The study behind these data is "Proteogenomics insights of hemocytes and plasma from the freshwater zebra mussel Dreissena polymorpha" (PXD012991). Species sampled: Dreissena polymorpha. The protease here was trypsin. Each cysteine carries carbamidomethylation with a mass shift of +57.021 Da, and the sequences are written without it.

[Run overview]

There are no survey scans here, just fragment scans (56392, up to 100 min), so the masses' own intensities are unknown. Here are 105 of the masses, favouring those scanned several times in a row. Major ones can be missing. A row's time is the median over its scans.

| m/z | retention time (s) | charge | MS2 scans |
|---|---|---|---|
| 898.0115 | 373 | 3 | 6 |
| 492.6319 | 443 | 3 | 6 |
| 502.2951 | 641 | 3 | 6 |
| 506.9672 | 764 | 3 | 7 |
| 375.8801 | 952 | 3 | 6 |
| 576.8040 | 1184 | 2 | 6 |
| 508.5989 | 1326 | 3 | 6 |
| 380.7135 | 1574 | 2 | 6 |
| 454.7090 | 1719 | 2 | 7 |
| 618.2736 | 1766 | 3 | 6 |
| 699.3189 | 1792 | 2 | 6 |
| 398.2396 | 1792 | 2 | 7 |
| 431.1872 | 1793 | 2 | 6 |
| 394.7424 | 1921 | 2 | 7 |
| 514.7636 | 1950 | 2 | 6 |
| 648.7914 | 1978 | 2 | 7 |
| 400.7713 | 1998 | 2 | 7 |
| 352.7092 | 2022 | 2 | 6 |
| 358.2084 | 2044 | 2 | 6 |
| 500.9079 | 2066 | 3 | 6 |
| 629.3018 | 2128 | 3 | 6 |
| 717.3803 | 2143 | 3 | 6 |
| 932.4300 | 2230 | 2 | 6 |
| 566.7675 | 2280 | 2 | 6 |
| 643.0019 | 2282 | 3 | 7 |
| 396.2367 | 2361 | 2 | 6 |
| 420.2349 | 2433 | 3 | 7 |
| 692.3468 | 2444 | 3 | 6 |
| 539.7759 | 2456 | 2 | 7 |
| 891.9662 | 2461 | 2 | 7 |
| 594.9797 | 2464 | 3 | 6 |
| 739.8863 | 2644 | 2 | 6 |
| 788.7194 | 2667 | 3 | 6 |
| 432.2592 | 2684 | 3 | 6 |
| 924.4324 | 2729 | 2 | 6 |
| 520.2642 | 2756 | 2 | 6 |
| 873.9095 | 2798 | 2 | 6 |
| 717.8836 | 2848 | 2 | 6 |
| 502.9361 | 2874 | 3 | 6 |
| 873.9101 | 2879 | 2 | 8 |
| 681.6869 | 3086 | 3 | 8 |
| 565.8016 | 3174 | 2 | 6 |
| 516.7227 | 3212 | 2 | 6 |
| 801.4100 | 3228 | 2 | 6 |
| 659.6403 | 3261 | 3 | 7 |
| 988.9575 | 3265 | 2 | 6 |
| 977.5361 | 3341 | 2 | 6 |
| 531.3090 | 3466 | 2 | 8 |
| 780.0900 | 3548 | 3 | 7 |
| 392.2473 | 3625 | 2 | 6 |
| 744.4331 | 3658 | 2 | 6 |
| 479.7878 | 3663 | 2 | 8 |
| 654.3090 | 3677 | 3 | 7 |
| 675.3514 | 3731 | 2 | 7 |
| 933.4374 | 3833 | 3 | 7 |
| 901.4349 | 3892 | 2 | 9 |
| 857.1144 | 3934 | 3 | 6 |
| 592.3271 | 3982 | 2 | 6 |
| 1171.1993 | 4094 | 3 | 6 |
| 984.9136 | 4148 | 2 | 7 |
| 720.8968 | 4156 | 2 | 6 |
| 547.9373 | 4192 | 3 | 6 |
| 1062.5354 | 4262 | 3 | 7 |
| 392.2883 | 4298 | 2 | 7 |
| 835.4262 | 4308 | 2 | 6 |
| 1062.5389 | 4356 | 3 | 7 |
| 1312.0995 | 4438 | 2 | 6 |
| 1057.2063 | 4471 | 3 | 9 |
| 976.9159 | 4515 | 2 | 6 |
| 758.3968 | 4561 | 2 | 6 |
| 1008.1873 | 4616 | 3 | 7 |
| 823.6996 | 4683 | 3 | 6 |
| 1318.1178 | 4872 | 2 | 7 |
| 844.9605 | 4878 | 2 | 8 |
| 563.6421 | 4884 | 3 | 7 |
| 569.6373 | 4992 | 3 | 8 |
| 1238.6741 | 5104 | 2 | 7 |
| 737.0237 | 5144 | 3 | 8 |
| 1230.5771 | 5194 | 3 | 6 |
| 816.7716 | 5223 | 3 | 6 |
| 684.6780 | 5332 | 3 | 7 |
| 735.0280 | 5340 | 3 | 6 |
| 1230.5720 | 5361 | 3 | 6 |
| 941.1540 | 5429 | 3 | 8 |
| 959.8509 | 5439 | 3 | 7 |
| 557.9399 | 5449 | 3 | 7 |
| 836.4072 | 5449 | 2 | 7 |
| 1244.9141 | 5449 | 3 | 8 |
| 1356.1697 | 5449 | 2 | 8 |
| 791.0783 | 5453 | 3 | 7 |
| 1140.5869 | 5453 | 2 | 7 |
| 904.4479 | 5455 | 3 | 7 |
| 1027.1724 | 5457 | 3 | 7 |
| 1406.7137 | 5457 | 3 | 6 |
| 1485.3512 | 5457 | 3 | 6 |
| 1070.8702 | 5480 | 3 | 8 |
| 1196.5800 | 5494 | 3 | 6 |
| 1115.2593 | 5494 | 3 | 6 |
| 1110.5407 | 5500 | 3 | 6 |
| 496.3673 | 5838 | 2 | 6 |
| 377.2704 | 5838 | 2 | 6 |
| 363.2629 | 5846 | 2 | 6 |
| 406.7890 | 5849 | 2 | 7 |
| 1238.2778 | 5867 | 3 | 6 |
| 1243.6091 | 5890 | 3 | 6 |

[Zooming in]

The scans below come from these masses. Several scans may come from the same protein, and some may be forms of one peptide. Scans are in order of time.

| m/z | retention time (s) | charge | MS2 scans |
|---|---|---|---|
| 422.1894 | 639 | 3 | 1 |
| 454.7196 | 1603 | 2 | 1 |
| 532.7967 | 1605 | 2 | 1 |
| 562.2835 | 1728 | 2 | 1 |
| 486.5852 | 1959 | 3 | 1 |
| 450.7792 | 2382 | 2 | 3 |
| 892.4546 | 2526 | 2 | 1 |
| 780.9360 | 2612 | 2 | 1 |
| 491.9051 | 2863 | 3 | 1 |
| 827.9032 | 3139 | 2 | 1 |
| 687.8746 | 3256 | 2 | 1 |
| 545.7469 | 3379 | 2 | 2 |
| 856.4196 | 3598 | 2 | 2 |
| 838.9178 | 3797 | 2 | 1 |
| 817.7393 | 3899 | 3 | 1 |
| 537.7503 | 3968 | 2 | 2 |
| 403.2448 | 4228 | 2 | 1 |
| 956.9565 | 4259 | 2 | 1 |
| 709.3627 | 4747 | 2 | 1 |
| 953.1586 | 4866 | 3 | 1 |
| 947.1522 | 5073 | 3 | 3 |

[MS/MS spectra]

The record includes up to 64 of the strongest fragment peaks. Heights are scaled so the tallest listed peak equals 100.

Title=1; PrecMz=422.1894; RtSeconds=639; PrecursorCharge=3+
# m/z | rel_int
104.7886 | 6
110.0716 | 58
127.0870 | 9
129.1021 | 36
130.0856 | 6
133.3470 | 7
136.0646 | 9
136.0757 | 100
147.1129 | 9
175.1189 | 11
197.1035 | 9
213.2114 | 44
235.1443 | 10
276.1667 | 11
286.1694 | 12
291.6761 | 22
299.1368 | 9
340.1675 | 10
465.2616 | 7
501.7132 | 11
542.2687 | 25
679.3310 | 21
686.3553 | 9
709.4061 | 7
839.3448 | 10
Best match: VYYCHHETR
How sure: confident
From: E3 ubiquitin-protein ligase (DPMN_110413, A0A9D4KBZ7)
Fragment assignments: 175.1189 (y1), 276.1667 (y2), 542.2687 (y4), 679.3310 (y5), 340.1675 (y5 2+), 501.7132 (y7 2+), 235.1443 (a2), 110.0716 (imm(H)), 136.0757 (imm(Y))

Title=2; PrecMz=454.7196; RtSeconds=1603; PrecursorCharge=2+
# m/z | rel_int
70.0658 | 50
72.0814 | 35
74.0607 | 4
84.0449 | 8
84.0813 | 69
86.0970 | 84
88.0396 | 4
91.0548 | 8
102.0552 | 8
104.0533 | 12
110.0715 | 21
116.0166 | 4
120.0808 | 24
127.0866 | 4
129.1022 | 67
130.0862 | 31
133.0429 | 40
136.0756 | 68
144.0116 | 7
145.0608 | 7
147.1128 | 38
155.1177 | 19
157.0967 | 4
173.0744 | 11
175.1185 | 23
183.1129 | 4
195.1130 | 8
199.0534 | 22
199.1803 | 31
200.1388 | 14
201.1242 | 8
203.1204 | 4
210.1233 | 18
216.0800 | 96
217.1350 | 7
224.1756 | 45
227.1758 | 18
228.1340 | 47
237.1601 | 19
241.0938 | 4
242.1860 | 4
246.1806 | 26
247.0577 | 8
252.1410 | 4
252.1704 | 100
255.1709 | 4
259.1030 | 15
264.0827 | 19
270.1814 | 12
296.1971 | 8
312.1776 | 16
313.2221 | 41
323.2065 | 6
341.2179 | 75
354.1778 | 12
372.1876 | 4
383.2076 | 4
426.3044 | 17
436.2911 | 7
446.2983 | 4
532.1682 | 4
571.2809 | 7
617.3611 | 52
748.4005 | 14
Best match: CMGNSIVK
How sure: confident
From: PDZ domain-containing protein (DPMN_083918, A0A9D3Y9V6)
Fragment assignments: 147.1128 (y1), 246.1806 (y2), 446.2983 (y4), 617.3611 (y6), 748.4005 (y7), 129.1022 (y1-H2O), 130.0862 (y1-NH3), 532.1682 (b5-H2O), 133.0429 (a1), 264.0827 (a2), 241.0938 (int. GNS-H2O), 259.1030 (int. GNS), 372.1876 (int. GNSI), 72.0814 (imm(V)), 84.0813 (imm(K-NH3)), 86.0970 (imm(L/I)), 104.0533 (imm(M))

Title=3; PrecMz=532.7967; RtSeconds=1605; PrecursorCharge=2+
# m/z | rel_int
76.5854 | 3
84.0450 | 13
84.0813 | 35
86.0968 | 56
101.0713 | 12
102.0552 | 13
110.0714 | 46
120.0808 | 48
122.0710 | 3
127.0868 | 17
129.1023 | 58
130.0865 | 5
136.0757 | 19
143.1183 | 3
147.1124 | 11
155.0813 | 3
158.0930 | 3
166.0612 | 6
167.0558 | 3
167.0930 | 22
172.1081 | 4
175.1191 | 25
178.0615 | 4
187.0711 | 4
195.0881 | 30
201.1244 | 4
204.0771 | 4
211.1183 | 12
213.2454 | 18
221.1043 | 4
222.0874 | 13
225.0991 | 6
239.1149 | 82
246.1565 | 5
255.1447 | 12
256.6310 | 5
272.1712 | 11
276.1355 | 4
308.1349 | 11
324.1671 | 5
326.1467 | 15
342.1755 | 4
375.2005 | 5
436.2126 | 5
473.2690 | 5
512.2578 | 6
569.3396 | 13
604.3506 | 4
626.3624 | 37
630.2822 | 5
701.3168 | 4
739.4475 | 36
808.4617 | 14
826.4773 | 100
Best match: THSIGPISPR
How sure: confident
From: Bleomycin hydrolase (DPMN_015176, A0A9D4ND52)
Fragment assignments: 175.1191 (y1), 272.1712 (y2), 569.3396 (y5), 626.3624 (y6), 739.4475 (y7), 826.4773 (y8), 239.1149 (b2), 326.1467 (b3), 158.0930 (y1-NH3), 255.1447 (y2-NH3), 342.1755 (y3-NH3), 808.4617 (y8-H2O), 473.2690 (y9-H2O 2+), 221.1043 (b2-H2O), 308.1349 (b3-H2O), 211.1183 (a2), 127.0868 (int. GP-CO), 155.0813 (int. GP), 201.1244 (int. SI), 225.0991 (int. HS), 86.0968 (imm(L/I)), 110.0714 (imm(H))

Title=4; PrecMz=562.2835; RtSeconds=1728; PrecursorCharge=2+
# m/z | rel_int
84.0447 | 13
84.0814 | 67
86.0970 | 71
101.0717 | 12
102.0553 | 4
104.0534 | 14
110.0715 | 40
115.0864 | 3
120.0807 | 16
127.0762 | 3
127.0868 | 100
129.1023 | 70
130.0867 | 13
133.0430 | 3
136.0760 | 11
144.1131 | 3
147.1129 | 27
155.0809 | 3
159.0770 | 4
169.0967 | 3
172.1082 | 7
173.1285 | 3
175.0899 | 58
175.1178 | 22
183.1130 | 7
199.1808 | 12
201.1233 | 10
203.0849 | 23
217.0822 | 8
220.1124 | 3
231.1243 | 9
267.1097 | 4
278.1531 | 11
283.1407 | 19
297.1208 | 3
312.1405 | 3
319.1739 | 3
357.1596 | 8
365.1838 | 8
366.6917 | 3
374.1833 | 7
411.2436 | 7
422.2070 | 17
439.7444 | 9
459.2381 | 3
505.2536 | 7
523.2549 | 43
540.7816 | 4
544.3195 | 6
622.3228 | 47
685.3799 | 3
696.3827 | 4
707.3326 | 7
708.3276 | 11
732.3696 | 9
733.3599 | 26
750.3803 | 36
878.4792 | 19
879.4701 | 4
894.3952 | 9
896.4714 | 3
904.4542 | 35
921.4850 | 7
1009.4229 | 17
Best match: none found

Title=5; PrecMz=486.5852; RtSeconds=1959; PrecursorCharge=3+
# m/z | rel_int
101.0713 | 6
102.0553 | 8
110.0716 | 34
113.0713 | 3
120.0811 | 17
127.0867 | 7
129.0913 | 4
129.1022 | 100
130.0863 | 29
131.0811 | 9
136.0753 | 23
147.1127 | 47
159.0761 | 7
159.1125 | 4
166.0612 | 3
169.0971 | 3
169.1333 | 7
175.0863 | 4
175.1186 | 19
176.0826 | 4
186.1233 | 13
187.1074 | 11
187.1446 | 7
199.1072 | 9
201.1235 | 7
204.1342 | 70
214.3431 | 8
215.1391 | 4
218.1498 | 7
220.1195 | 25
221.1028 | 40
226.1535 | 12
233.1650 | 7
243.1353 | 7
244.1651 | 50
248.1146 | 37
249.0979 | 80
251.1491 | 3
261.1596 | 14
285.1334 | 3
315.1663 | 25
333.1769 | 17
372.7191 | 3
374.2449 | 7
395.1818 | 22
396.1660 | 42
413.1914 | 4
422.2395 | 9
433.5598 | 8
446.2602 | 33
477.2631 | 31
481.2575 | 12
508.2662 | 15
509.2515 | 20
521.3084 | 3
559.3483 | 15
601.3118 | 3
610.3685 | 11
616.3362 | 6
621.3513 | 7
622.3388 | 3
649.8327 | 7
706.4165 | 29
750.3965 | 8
Best match: GTPEDVNRAVEAAK isolated at M+1
How sure: leaning
From: formyltetrahydrofolate dehydrogenase (DPMN_000340, A0A9D4RPE9), if the peptide is right
Fragment assignments: 147.1127 (y1), 218.1498 (y2), 372.7191 (y7 2+), 601.3118 (y11 2+), 649.8327 (y12 2+), 433.5598 (y12 3+), 159.0761 (b2), 129.1022 (y1-H2O), 130.0863 (y1-NH3), 201.1235 (y2-NH3), 131.0811 (a2), 102.0553 (imm(E))

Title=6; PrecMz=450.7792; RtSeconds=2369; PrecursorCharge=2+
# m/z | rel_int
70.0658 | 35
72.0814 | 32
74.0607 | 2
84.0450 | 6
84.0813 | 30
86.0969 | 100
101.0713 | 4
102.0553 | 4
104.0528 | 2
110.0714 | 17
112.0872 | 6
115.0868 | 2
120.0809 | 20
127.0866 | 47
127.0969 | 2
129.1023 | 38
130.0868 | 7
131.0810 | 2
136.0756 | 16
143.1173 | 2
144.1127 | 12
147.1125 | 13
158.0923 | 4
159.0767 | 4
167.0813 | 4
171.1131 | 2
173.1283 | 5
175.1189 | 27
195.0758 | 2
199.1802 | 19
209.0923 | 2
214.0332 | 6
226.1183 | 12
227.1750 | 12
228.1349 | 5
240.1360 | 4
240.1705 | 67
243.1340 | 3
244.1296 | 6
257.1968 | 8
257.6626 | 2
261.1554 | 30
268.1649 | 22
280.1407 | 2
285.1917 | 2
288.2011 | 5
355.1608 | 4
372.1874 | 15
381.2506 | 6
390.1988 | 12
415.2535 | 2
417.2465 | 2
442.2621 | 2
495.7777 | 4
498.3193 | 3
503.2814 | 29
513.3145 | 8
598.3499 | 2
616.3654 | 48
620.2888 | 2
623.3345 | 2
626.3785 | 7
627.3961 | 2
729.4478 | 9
Best match: KVGLELGGK
How sure: doubtful
From: formyltetrahydrofolate dehydrogenase (DPMN_000340, A0A9D4RPE9), if the peptide is right
Fragment assignments: 147.1125 (y1), 261.1554 (y3), 503.2814 (y5), 616.3654 (y6), 285.1917 (b3), 129.1023 (y1-H2O), 130.0868 (y1-NH3), 244.1296 (y3-NH3), 598.3499 (y6-H2O), 268.1649 (b3-NH3), 381.2506 (b4-NH3), 257.1968 (a3), 442.2621 (parent-NH3 2+), 228.1349 (int. LGG), 72.0814 (imm(V)), 84.0450 (imm(E-H2O)), 84.0813 (imm(K-NH3)), 86.0969 (imm(L/I)), 102.0553 (imm(E))

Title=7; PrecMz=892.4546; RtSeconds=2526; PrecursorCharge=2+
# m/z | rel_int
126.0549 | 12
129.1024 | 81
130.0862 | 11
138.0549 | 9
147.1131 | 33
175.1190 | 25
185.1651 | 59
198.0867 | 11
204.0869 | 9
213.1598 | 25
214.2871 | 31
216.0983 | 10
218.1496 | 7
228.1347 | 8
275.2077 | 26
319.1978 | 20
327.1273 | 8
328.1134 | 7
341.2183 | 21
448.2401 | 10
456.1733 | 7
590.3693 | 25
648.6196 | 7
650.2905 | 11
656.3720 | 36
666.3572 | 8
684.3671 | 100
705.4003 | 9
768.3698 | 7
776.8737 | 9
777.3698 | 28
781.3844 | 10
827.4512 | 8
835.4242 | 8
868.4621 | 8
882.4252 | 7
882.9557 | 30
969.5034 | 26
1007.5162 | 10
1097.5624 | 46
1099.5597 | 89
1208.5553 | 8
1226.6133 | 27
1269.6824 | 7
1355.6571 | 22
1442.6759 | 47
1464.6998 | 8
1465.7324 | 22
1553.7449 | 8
Best match: IVQSEEGATYDAMLKK isolated at M+1
How sure: confident
From: formyltetrahydrofolate dehydrogenase (DPMN_000340, A0A9D4RPE9)
Fragment assignments: 147.1131 (y1), 275.2077 (y2), 590.3693 (y5), 705.4003 (y6), 868.4621 (y7), 969.5034 (y8), 1097.5624 (y10), 1226.6133 (y11), 1355.6571 (y12), 1442.6759 (y13), 835.4242 (y15 2+), 213.1598 (b2), 341.2183 (b3), 129.1024 (y1-H2O), 130.0862 (y1-NH3), 1553.7449 (y14-NH3), 776.8737 (y14-H2O 2+), 777.3698 (y14-NH3 2+), 185.1651 (a2), 882.9557 (parent-H2O 2+), 198.0867 (int. QS-H2O), 216.0983 (int. QS), 228.1347 (int. VQ)

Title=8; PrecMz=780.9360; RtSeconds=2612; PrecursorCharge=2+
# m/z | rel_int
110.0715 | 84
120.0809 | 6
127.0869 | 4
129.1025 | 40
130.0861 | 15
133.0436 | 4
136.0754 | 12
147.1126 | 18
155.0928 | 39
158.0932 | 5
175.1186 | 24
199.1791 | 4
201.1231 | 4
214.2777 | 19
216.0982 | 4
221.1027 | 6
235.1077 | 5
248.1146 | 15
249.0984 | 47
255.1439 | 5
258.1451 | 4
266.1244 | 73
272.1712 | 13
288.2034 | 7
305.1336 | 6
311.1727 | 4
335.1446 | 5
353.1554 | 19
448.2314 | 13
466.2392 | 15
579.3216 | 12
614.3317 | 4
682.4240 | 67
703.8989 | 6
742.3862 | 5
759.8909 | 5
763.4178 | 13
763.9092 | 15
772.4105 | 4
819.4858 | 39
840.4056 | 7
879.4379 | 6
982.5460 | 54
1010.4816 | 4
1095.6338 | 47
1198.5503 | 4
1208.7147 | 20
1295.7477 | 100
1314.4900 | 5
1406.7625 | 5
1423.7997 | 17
Best match: HQSIIYHPSLLPR
How sure: confident
From: formyltetrahydrofolate dehydrogenase (DPMN_000340, A0A9D4RPE9)
Fragment assignments: 175.1186 (y1), 272.1712 (y2), 682.4240 (y6), 819.4858 (y7), 982.5460 (y8), 1095.6338 (y9), 1208.7147 (y10), 1295.7477 (y11), 1423.7997 (y12), 266.1244 (b2), 353.1554 (b3), 466.2392 (b4), 579.3216 (b5), 742.3862 (b6), 879.4379 (b7), 158.0932 (y1-NH3), 255.1439 (y2-NH3), 1406.7625 (y12-NH3), 703.8989 (y12-NH3 2+), 248.1146 (b2-H2O), 249.0984 (b2-NH3), 335.1446 (b3-H2O), 448.2314 (b4-H2O), 201.1231 (int. SI), 216.0982 (int. QS), 110.0715 (imm(H)), 136.0754 (imm(Y))

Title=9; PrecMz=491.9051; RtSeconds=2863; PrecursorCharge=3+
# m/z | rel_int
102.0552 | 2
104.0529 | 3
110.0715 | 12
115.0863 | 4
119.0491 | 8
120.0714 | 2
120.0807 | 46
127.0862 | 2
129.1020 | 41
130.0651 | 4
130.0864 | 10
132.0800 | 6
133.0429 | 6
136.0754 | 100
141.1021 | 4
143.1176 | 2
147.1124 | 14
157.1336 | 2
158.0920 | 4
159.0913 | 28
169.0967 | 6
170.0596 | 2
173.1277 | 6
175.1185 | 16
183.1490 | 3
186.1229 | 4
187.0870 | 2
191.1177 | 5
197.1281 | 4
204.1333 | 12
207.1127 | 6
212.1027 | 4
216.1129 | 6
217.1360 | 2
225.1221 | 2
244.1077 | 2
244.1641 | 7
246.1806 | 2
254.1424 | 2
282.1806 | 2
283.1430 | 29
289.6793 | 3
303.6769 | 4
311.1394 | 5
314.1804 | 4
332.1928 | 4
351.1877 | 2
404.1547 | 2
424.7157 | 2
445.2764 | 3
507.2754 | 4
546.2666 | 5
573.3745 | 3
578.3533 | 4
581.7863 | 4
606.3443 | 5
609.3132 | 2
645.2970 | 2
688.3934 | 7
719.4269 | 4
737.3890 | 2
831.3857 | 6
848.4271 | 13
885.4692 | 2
Best match: YFAGWCDKIQGK isolated at M+1
How sure: confident
From: formyltetrahydrofolate dehydrogenase (DPMN_000340, A0A9D4RPE9)
Fragment assignments: 147.1124 (y1), 204.1333 (y2), 332.1928 (y3), 445.2764 (y4), 573.3745 (y5), 688.3934 (y6), 848.4271 (y7), 424.7157 (y7 2+), 546.2666 (y9 2+), 581.7863 (y10 2+), 311.1394 (b2), 129.1020 (y1-H2O), 130.0864 (y1-NH3), 186.1229 (y2-H2O), 314.1804 (y3-H2O), 283.1430 (a2), 216.1129 (int. GW-CO), 244.1077 (int. GW), 120.0807 (imm(F)), 133.0429 (imm(C(cam))), 136.0754 (imm(Y)), 159.0913 (imm(W))

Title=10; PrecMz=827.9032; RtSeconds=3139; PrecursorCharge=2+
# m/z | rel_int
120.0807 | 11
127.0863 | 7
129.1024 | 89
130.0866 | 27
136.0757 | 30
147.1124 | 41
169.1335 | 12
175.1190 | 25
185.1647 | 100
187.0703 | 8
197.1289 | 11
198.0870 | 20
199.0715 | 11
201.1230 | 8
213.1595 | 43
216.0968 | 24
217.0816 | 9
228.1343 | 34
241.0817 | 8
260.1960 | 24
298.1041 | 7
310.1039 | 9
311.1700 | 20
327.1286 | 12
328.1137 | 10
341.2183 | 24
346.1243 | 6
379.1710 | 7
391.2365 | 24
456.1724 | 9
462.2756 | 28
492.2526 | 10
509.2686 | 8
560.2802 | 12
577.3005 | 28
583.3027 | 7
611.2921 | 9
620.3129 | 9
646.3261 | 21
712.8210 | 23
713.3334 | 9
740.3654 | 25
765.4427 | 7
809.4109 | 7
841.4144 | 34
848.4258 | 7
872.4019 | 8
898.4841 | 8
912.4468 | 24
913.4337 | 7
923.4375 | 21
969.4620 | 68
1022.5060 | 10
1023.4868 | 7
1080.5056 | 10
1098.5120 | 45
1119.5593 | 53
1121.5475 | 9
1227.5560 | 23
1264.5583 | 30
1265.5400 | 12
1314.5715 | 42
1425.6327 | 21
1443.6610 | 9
Best match: IVQSEEGATYDAMLK
How sure: confident
From: formyltetrahydrofolate dehydrogenase (DPMN_000340, A0A9D4RPE9)
Fragment assignments: 147.1124 (y1), 260.1960 (y2), 391.2365 (y3), 462.2756 (y4), 577.3005 (y5), 740.3654 (y6), 841.4144 (y7), 912.4468 (y8), 969.4620 (y9), 1098.5120 (y10), 1227.5560 (y11), 213.1595 (b2), 341.2183 (b3), 1264.5583 (b12), 129.1024 (y1-H2O), 130.0866 (y1-NH3), 560.2802 (y5-NH3), 1080.5056 (y10-H2O), 712.8210 (y13-H2O 2+), 185.1647 (a2), 187.0703 (int. EG), 198.0870 (int. QS-H2O), 199.0715 (int. SE-H2O), 216.0968 (int. QS), 217.0816 (int. SE), 228.1343 (int. VQ), 328.1137 (int. SEE-H2O), 346.1243 (int. SEE), 136.0757 (imm(Y))

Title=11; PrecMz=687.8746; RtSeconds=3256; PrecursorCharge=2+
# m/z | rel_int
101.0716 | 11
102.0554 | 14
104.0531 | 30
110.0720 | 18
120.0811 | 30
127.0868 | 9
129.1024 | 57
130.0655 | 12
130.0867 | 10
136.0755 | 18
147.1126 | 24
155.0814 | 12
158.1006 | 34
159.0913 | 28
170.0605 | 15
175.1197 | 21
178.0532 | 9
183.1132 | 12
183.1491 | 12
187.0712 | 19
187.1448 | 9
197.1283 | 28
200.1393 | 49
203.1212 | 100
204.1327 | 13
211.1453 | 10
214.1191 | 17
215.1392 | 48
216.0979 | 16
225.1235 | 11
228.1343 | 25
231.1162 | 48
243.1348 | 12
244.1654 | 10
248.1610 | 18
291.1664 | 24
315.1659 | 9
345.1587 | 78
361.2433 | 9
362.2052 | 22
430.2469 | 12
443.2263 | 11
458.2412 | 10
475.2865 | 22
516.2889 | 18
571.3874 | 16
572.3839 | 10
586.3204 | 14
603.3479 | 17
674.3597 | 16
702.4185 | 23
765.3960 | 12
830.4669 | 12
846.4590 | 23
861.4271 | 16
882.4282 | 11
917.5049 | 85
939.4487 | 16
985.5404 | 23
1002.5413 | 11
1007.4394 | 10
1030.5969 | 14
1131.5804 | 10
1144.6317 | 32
Best match: MVNISQVQLASGK
How sure: confident
From: formyltetrahydrofolate dehydrogenase (DPMN_000340, A0A9D4RPE9)
Fragment assignments: 147.1126 (y1), 204.1327 (y2), 291.1664 (y3), 362.2052 (y4), 475.2865 (y5), 603.3479 (y6), 702.4185 (y7), 830.4669 (y8), 917.5049 (y9), 1030.5969 (y10), 1144.6317 (y11), 231.1162 (b2), 345.1587 (b3), 458.2412 (b4), 129.1024 (y1-H2O), 130.0867 (y1-NH3), 586.3204 (y6-NH3), 203.1212 (a2), 430.2469 (a4), 200.1393 (int. NI-CO), 214.1191 (int. VN), 216.0979 (int. SQ), 228.1343 (int. NI), 315.1659 (int. NIS), 443.2263 (int. NISQ), 101.0716 (imm(Q)), 104.0531 (imm(M))

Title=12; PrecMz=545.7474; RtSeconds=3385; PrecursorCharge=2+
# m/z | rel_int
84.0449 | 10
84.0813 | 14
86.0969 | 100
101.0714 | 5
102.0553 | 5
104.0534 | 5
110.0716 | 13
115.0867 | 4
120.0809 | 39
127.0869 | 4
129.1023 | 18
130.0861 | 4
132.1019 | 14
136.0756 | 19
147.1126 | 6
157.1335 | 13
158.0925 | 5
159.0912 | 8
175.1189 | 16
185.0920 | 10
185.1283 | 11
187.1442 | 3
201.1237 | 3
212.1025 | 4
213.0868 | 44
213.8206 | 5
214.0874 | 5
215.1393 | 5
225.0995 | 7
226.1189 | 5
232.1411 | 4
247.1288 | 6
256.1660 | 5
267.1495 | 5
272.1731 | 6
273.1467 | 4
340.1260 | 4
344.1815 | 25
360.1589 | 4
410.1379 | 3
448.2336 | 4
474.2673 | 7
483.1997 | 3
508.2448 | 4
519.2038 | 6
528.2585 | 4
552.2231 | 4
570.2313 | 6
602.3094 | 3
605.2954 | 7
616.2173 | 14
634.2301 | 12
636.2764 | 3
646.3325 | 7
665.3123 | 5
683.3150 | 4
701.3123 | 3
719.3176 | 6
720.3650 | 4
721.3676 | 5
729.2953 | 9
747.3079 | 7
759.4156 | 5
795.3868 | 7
Best match: FM[Oxidation]DHSIPDL
How sure: confident
From: PDZ domain-containing protein (DPMN_083918, A0A9D3Y9V6)
Fragment assignments: 132.1019 (y1), 247.1288 (y2), 344.1815 (y3), 410.1379 (b3), 634.2301 (b5), 747.3079 (b6), 483.1997 (b4-CH4SO), 570.2313 (b5-CH4SO), 616.2173 (b5-H2O), 683.3150 (b6-CH4SO), 729.2953 (b6-H2O), 719.3176 (a6), 185.0920 (int. PD-CO), 201.1237 (int. SI), 213.0868 (int. PD), 225.0995 (int. HS), 340.1260 (int. DHS), 86.0969 (imm(L/I)), 104.0534 (imm(M)), 110.0716 (imm(H)), 120.0809 (imm(F)), 214.0874 (int. PD 13C)

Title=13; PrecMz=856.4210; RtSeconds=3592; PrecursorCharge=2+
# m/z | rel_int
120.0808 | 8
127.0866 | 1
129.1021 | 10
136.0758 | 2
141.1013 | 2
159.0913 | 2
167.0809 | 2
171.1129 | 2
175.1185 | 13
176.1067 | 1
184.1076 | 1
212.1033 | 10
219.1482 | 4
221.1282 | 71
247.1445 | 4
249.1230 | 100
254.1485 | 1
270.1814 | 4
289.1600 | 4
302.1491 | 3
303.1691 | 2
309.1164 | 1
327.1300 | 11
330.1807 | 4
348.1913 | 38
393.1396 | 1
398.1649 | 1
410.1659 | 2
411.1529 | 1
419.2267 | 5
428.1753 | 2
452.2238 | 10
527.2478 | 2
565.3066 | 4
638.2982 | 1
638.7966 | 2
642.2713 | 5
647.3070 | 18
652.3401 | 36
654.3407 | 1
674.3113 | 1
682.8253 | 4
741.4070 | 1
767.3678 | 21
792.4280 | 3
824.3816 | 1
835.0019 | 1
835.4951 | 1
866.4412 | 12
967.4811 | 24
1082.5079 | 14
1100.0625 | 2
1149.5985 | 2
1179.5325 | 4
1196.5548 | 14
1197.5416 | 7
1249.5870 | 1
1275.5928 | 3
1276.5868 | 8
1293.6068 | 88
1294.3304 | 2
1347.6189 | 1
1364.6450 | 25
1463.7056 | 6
Best match: TFVAPNDTVDSIYNR
How sure: confident
From: formyltetrahydrofolate dehydrogenase (DPMN_000340, A0A9D4RPE9)
Fragment assignments: 175.1185 (y1), 289.1600 (y2), 452.2238 (y3), 565.3066 (y4), 652.3401 (y5), 767.3678 (y6), 866.4412 (y7), 967.4811 (y8), 1082.5079 (y9), 1196.5548 (y10), 1293.6068 (y11), 647.3070 (y11 2+), 1364.6450 (y12), 682.8253 (y12 2+), 1463.7056 (y13), 249.1230 (b2), 348.1913 (b3), 419.2267 (b4), 1179.5325 (y10-NH3), 1275.5928 (y11-H2O), 1276.5868 (y11-NH3), 638.2982 (y11-H2O 2+), 638.7966 (y11-NH3 2+), 1347.6189 (y12-NH3), 674.3113 (y12-NH3 2+), 330.1807 (b3-H2O), 221.1282 (a2), 171.1129 (int. VA), 184.1076 (int. PN-CO), 212.1033 (int. PN), 219.1482 (int. FV-CO), 247.1445 (int. FV), 327.1300 (int. PND), 398.1649 (int. APND), 428.1753 (int. PNDT), 527.2478 (int. PNDTV), 642.2713 (int. PNDTVD), 120.0808 (imm(F)), 136.0758 (imm(Y))

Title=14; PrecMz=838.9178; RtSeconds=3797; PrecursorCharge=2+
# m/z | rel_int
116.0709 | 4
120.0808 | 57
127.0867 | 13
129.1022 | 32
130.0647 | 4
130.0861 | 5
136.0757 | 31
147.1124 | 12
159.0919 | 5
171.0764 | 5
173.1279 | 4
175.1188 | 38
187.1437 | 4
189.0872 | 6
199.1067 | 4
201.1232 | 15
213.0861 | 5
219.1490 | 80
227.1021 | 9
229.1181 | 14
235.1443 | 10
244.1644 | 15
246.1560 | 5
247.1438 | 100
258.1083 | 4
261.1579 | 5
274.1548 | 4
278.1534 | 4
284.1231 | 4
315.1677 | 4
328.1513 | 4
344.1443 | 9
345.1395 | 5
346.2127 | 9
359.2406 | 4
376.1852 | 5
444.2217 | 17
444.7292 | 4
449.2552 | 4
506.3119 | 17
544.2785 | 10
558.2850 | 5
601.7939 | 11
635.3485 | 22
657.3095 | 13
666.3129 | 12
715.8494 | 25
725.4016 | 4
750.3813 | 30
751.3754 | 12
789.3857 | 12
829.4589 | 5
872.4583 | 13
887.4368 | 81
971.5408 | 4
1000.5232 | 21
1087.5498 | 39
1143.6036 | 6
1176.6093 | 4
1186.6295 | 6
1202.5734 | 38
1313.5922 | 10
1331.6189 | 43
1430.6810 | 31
Best match: VFVEDSIHDEFLAR
How sure: confident
From: formyltetrahydrofolate dehydrogenase (DPMN_000340, A0A9D4RPE9)
Fragment assignments: 175.1188 (y1), 246.1560 (y2), 359.2406 (y3), 506.3119 (y4), 635.3485 (y5), 750.3813 (y6), 887.4368 (y7), 444.2217 (y7 2+), 1000.5232 (y8), 1087.5498 (y9), 544.2785 (y9 2+), 1202.5734 (y10), 601.7939 (y10 2+), 1331.6189 (y11), 666.3129 (y11 2+), 1430.6810 (y12), 715.8494 (y12 2+), 789.3857 (y13 2+), 247.1438 (b2), 346.2127 (b3), 1313.5922 (y11-H2O), 657.3095 (y11-H2O 2+), 219.1490 (a2), 173.1279 (int. SI-CO), 201.1232 (int. SI), 229.1181 (int. VE), 261.1579 (int. FL), 344.1443 (int. VED), 376.1852 (int. FVE), 120.0808 (imm(F))

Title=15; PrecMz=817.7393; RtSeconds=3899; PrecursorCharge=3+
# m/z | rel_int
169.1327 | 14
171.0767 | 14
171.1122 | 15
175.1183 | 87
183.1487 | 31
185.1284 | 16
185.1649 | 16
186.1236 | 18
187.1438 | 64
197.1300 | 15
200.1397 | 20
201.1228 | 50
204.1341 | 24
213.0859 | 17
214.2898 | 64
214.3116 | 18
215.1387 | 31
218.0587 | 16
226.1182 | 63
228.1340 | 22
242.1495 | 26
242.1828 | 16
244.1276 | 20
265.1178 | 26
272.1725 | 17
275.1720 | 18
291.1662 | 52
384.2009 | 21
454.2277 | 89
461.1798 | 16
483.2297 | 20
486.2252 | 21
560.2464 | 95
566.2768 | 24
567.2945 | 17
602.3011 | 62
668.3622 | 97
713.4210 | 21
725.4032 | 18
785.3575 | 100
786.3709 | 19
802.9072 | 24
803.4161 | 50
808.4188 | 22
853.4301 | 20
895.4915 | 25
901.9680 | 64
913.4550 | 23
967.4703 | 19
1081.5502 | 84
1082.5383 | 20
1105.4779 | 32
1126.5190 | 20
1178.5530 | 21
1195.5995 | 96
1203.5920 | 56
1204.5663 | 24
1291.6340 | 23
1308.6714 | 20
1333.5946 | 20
Best match: GCDKVPGAWATINGEQVTLYGSK
How sure: confident
From: formyltetrahydrofolate dehydrogenase (DPMN_000340, A0A9D4RPE9)
Fragment assignments: 291.1662 (y3), 454.2277 (y4), 668.3622 (y6), 895.4915 (y8), 1081.5502 (y10), 1195.5995 (y11), 1308.6714 (y12), 218.0587 (b2), 461.1798 (b4), 560.2464 (b5), 785.3575 (b8), 486.2252 (b9 2+), 1178.5530 (y11-NH3), 1291.6340 (y12-NH3), 226.1182 (int. PGA)

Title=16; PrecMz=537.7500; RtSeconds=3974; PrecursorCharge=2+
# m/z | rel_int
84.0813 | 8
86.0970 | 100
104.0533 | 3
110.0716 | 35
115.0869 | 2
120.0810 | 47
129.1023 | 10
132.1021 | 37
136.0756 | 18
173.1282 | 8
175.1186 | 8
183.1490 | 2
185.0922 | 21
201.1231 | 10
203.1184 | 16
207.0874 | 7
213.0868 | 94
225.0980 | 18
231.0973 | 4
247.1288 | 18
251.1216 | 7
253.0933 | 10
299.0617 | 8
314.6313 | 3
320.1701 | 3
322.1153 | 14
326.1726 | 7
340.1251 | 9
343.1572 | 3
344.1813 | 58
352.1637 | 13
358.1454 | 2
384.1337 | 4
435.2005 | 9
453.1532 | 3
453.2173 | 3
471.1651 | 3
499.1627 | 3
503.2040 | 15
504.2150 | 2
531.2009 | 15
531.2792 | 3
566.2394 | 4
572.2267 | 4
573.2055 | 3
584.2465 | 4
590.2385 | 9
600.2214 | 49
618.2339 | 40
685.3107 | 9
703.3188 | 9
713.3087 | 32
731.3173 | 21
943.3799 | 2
Relative to scan 12, this peptide measures about 15.99 Da lighter. Recurring here: scan 12's y1, y2 and y3. Shifted by that mass: that scan's b5 to 618.2339, b6 to 731.3173.
Best match: FMDHSIPDL
How sure: confident
From: PDZ domain-containing protein (DPMN_083918, A0A9D3Y9V6)
Fragment assignments: 132.1021 (y1), 247.1288 (y2), 344.1813 (y3), 531.2009 (b4), 618.2339 (b5), 731.3173 (b6), 326.1726 (y3-H2O), 600.2214 (b5-H2O), 713.3087 (b6-H2O), 251.1216 (a2), 503.2040 (a4), 590.2385 (a5), 703.3188 (a6), 173.1282 (int. SI-CO), 185.0922 (int. PD-CO), 201.1231 (int. SI), 207.0874 (int. HS-H2O), 213.0868 (int. PD), 225.0980 (int. HS), 253.0933 (int. DH), 322.1153 (int. DHS-H2O), 340.1251 (int. DHS), 384.1337 (int. MDH), 471.1651 (int. MDHS), 86.0970 (imm(L/I)), 104.0533 (imm(M)), 110.0716 (imm(H)), 120.0810 (imm(F))

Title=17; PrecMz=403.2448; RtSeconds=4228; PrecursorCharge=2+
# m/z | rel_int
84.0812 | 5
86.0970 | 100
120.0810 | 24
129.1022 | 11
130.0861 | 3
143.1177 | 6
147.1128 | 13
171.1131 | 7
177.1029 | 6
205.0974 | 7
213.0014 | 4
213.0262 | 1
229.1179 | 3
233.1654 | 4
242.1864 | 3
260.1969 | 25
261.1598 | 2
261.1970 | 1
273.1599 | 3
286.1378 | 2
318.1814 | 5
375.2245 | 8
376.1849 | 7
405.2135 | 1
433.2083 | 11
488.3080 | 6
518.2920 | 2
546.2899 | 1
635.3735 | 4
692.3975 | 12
Best match: LGFLDLK
How sure: confident
From: Bleomycin hydrolase (DPMN_015176, A0A9D4ND52)
Fragment assignments: 147.1128 (y1), 260.1969 (y2), 375.2245 (y3), 488.3080 (y4), 635.3735 (y5), 692.3975 (y6), 171.1131 (b2), 318.1814 (b3), 546.2899 (b5), 129.1022 (y1-H2O), 130.0861 (y1-NH3), 242.1864 (y2-H2O), 143.1177 (a2), 177.1029 (int. GF-CO), 205.0974 (int. GF), 229.1179 (int. LD), 233.1654 (int. FL-CO), 261.1598 (int. FL), 376.1849 (int. FLD), 433.2083 (int. GFLD), 84.0812 (imm(K-NH3)), 86.0970 (imm(L/I)), 120.0810 (imm(F))

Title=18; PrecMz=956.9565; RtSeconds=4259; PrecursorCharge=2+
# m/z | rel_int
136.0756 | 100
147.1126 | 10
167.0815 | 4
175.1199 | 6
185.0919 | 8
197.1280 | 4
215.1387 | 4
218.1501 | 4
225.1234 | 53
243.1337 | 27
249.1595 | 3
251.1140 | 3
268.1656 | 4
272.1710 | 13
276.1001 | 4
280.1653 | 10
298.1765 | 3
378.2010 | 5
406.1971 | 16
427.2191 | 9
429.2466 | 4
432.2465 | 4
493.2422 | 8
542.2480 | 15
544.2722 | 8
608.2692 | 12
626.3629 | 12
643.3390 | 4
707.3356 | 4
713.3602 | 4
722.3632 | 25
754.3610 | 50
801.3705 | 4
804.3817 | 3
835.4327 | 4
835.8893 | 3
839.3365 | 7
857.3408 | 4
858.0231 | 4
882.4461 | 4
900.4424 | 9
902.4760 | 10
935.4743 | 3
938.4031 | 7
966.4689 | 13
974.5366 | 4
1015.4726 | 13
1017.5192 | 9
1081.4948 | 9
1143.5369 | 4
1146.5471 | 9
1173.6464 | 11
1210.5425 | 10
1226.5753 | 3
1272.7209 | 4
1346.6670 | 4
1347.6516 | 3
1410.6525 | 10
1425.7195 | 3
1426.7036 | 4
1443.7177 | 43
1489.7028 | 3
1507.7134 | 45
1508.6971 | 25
Best match: [Acetyl]-SLYPSLEDMKVDQM[Oxidation]AK
How sure: confident
From: PDZ domain-containing protein (DPMN_083918, A0A9D3Y9V6)
Fragment assignments: 147.1126 (y1), 218.1501 (y2), 493.2422 (y4), 608.2692 (y5), 707.3356 (y6), 835.4327 (y7), 966.4689 (y8), 1081.4948 (y9), 1210.5425 (y10), 1410.6525 (y12), 1507.7134 (y13), 754.3610 (y13 2+), 835.8893 (y14 2+), 243.1337 (b2), 406.1971 (b3), 429.2466 (y4-CH4SO), 544.2722 (y5-CH4SO), 643.3390 (y6-CH4SO), 902.4760 (y8-CH4SO), 1146.5471 (y10-CH4SO), 1346.6670 (y12-CH4SO), 1443.7177 (y13-CH4SO), 1489.7028 (y13-H2O), 722.3632 (y13-CH4SO 2+), 225.1234 (b2-H2O), 215.1387 (a2), 378.2010 (a3), 167.0815 (int. PS-H2O), 185.0919 (int. PS), 276.1001 (int. QM[Oxidation]), 280.1653 (int. PSL-H2O), 298.1765 (int. PSL), 427.2191 (int. PSLE), 542.2480 (int. PSLED), 136.0756 (imm(Y))

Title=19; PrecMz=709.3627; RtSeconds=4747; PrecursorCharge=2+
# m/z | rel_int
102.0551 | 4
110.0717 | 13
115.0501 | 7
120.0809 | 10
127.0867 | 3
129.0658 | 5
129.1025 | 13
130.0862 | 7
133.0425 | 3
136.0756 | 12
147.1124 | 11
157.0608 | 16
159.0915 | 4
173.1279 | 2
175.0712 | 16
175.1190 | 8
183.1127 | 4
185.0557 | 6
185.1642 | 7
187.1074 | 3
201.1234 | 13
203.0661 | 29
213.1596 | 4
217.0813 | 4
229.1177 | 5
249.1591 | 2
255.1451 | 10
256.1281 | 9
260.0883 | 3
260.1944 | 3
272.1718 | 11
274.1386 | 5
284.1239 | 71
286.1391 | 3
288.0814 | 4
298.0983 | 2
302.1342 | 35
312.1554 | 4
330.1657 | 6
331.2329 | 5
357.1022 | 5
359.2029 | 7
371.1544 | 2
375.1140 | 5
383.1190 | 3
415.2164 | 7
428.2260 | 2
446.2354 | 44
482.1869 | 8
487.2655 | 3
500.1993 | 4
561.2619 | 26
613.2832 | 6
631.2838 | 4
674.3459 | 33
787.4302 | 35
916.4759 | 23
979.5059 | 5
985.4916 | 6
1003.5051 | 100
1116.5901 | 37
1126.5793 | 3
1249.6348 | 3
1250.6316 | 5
Best match: DSVISEIIDSSPR
How sure: confident
From: PDZ domain-containing protein (DPMN_083918, A0A9D3Y9V6)
Fragment assignments: 175.1190 (y1), 272.1718 (y2), 359.2029 (y3), 446.2354 (y4), 561.2619 (y5), 674.3459 (y6), 787.4302 (y7), 916.4759 (y8), 1003.5051 (y9), 1116.5901 (y10), 203.0661 (b2), 302.1342 (b3), 415.2164 (b4), 255.1451 (y2-NH3), 428.2260 (y4-H2O), 985.4916 (y9-H2O), 185.0557 (b2-H2O), 284.1239 (b3-H2O), 613.2832 (b6-H2O), 175.0712 (a2), 274.1386 (a3), 173.1279 (int. IS-CO), 183.1127 (int. IS-H2O), 185.1642 (int. VI-CO), 187.1074 (int. SV), 201.1234 (int. IS), 213.1596 (int. VI), 217.0813 (int. SE), 229.1177 (int. ID), 312.1554 (int. ISE-H2O), 330.1657 (int. ISE), 102.0551 (imm(E))

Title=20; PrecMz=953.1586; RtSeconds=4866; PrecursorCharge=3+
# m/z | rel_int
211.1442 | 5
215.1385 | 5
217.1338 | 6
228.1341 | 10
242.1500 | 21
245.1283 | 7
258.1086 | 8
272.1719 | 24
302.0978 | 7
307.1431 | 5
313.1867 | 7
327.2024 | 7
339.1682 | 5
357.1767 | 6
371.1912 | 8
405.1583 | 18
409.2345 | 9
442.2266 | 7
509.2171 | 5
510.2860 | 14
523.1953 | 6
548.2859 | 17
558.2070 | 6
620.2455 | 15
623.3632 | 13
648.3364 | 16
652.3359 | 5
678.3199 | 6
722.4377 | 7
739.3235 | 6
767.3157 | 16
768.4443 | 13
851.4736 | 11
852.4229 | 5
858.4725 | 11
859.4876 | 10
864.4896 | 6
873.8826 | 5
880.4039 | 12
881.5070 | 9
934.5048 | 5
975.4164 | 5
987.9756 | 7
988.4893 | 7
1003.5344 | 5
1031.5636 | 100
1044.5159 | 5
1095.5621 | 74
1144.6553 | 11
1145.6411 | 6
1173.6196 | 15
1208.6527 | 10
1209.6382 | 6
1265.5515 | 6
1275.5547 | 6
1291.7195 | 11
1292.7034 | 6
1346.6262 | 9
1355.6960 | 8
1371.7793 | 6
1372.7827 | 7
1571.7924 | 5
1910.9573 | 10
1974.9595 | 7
Best match: ALGAELNVLPFCSQFIPM[Oxidation]EVITHPR isolated at M+2
How sure: fairly confident
From: formyltetrahydrofolate dehydrogenase (DPMN_000340, A0A9D4RPE9)
Fragment assignments: 272.1719 (y2), 409.2345 (y3), 510.2860 (y4), 623.3632 (y5), 722.4377 (y6), 851.4736 (y7), 1095.5621 (y9), 548.2859 (y9 2+), 1208.6527 (y10), 1355.6960 (y11), 1974.9595 (y16), 987.9756 (y16 2+), 1044.5159 (y17 2+), 242.1500 (b3), 313.1867 (b4), 442.2266 (b5), 881.5070 (b9), 934.5048 (y8-CH4SO), 1031.5636 (y9-CH4SO), 1144.6553 (y10-CH4SO), 1291.7195 (y11-CH4SO), 1910.9573 (y16-CH4SO), 652.3359 (b7-NH3), 864.4896 (b9-NH3), 258.1086 (int. GAE), 327.2024 (int. LNV), 339.1682 (int. ELN-H2O), 357.1767 (int. ELN), 371.1912 (int. LGAE), 405.1583 (int. PFC), 523.1953 (int. FCSQ), 620.2455 (int. PFCSQ), 767.3157 (int. PFCSQF)

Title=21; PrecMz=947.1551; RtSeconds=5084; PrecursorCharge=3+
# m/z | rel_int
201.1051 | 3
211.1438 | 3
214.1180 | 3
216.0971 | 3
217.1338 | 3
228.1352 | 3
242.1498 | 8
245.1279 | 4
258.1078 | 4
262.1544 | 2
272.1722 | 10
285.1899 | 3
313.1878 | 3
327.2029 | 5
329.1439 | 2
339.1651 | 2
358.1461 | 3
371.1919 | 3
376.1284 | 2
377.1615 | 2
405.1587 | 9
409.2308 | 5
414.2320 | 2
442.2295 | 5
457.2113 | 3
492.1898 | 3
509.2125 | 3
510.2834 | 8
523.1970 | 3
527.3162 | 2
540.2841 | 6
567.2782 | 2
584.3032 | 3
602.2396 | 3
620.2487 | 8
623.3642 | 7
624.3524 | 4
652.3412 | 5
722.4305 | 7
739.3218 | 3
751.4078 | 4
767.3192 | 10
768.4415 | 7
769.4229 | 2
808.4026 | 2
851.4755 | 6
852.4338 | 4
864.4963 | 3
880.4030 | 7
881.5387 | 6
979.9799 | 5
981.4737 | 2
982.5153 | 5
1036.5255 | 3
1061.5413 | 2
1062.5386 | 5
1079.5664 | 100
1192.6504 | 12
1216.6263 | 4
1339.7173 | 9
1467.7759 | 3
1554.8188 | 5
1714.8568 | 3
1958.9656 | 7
Best match: ALGAELNVLPFCSQFIPMEVITHPR
How sure: confident
From: formyltetrahydrofolate dehydrogenase (DPMN_000340, A0A9D4RPE9)
Fragment assignments: 272.1722 (y2), 409.2308 (y3), 510.2834 (y4), 623.3642 (y5), 722.4305 (y6), 851.4755 (y7), 982.5153 (y8), 1079.5664 (y9), 540.2841 (y9 2+), 1192.6504 (y10), 1339.7173 (y11), 1467.7759 (y12), 1554.8188 (y13), 1714.8568 (y14), 1958.9656 (y16), 979.9799 (y16 2+), 1036.5255 (y17 2+), 242.1498 (b3), 313.1878 (b4), 442.2295 (b5), 1062.5386 (y9-NH3), 285.1899 (a4), 414.2320 (a5), 211.1438 (int. LP), 214.1180 (int. NV), 216.0971 (int. SQ), 217.1338 (int. PF-CO), 228.1352 (int. LN), 245.1279 (int. PF), 258.1078 (int. GAE), 327.2029 (int. LNV), 358.1461 (int. PME), 371.1919 (int. LGAE), 376.1284 (int. CSQ), 405.1587 (int. PFC), 457.2113 (int. PMEV), 492.1898 (int. PFCS), 523.1970 (int. FCSQ), 620.2487 (int. PFCSQ), 767.3192 (int. PFCSQF)

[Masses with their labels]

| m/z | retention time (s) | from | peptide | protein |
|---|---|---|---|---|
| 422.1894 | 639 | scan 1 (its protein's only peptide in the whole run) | VYYCHHETR | E3 ubiquitin-protein ligase (A0A9D4KBZ7) (rests on one peptide) |
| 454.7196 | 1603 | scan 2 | CMGNSIVK | PDZ domain-containing protein (A0A9D3Y9V6) |
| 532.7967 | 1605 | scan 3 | THSIGPISPR | Bleomycin hydrolase (A0A9D4ND52) |
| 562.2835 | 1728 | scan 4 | not assigned | - |
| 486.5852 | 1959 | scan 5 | GTPEDVNRAVEAAK isolated at M+1 (uncertain) | formyltetrahydrofolate dehydrogenase (A0A9D4RPE9), if the peptide is right |
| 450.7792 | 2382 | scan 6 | KVGLELGGK (only a guess) | formyltetrahydrofolate dehydrogenase (A0A9D4RPE9), if the peptide is right |
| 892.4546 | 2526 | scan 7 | IVQSEEGATYDAMLKK isolated at M+1 | formyltetrahydrofolate dehydrogenase (A0A9D4RPE9) |
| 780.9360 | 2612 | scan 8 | HQSIIYHPSLLPR | formyltetrahydrofolate dehydrogenase (A0A9D4RPE9) |
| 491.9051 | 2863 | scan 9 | YFAGWCDKIQGK isolated at M+1 | formyltetrahydrofolate dehydrogenase (A0A9D4RPE9) |
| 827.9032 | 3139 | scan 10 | IVQSEEGATYDAMLK | formyltetrahydrofolate dehydrogenase (A0A9D4RPE9) |
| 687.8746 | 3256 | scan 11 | MVNISQVQLASGK | formyltetrahydrofolate dehydrogenase (A0A9D4RPE9) |
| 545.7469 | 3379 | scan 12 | FM[Oxidation]DHSIPDL | PDZ domain-containing protein (A0A9D3Y9V6) |
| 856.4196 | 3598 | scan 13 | TFVAPNDTVDSIYNR | formyltetrahydrofolate dehydrogenase (A0A9D4RPE9) |
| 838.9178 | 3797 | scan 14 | VFVEDSIHDEFLAR | formyltetrahydrofolate dehydrogenase (A0A9D4RPE9) |
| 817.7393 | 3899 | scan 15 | GCDKVPGAWATINGEQVTLYGSK | formyltetrahydrofolate dehydrogenase (A0A9D4RPE9) |
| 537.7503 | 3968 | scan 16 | FMDHSIPDL | PDZ domain-containing protein (A0A9D3Y9V6) |
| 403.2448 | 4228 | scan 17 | LGFLDLK | Bleomycin hydrolase (A0A9D4ND52) |
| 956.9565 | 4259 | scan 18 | [Acetyl]-SLYPSLEDMKVDQM[Oxidation]AK | PDZ domain-containing protein (A0A9D3Y9V6) |
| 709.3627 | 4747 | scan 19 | DSVISEIIDSSPR | PDZ domain-containing protein (A0A9D3Y9V6) |
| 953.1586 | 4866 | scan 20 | ALGAELNVLPFCSQFIPM[Oxidation]EVITHPR isolated at M+2 | formyltetrahydrofolate dehydrogenase (A0A9D4RPE9) |
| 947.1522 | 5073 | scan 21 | ALGAELNVLPFCSQFIPMEVITHPR | formyltetrahydrofolate dehydrogenase (A0A9D4RPE9) |

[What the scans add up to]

- Scans 2, 12, 16, 18 and 19: 4 peptides of PDZ domain-containing protein (DPMN_083918, A0A9D3Y9V6). These scans cover residues 2-17, 251-263, 281-288 and 290-298 of its 298 residues.
- Scans 3 and 17: 2 peptides of Bleomycin hydrolase (DPMN_015176, A0A9D4ND52). These scans cover residues 253-262 and 349-355 of its 467 residues.
- Scans 7, 8, 9, 10, 11, 13, 14, 15, 20 and 21: 9 peptides of formyltetrahydrofolate dehydrogenase (DPMN_000340, A0A9D4RPE9). These scans cover residues 354-391, 431-445, 470-485, 505-527, 564-576, 809-820 and 990-1003 of its 1181 residues. Scans 5 and 6 may belong here too.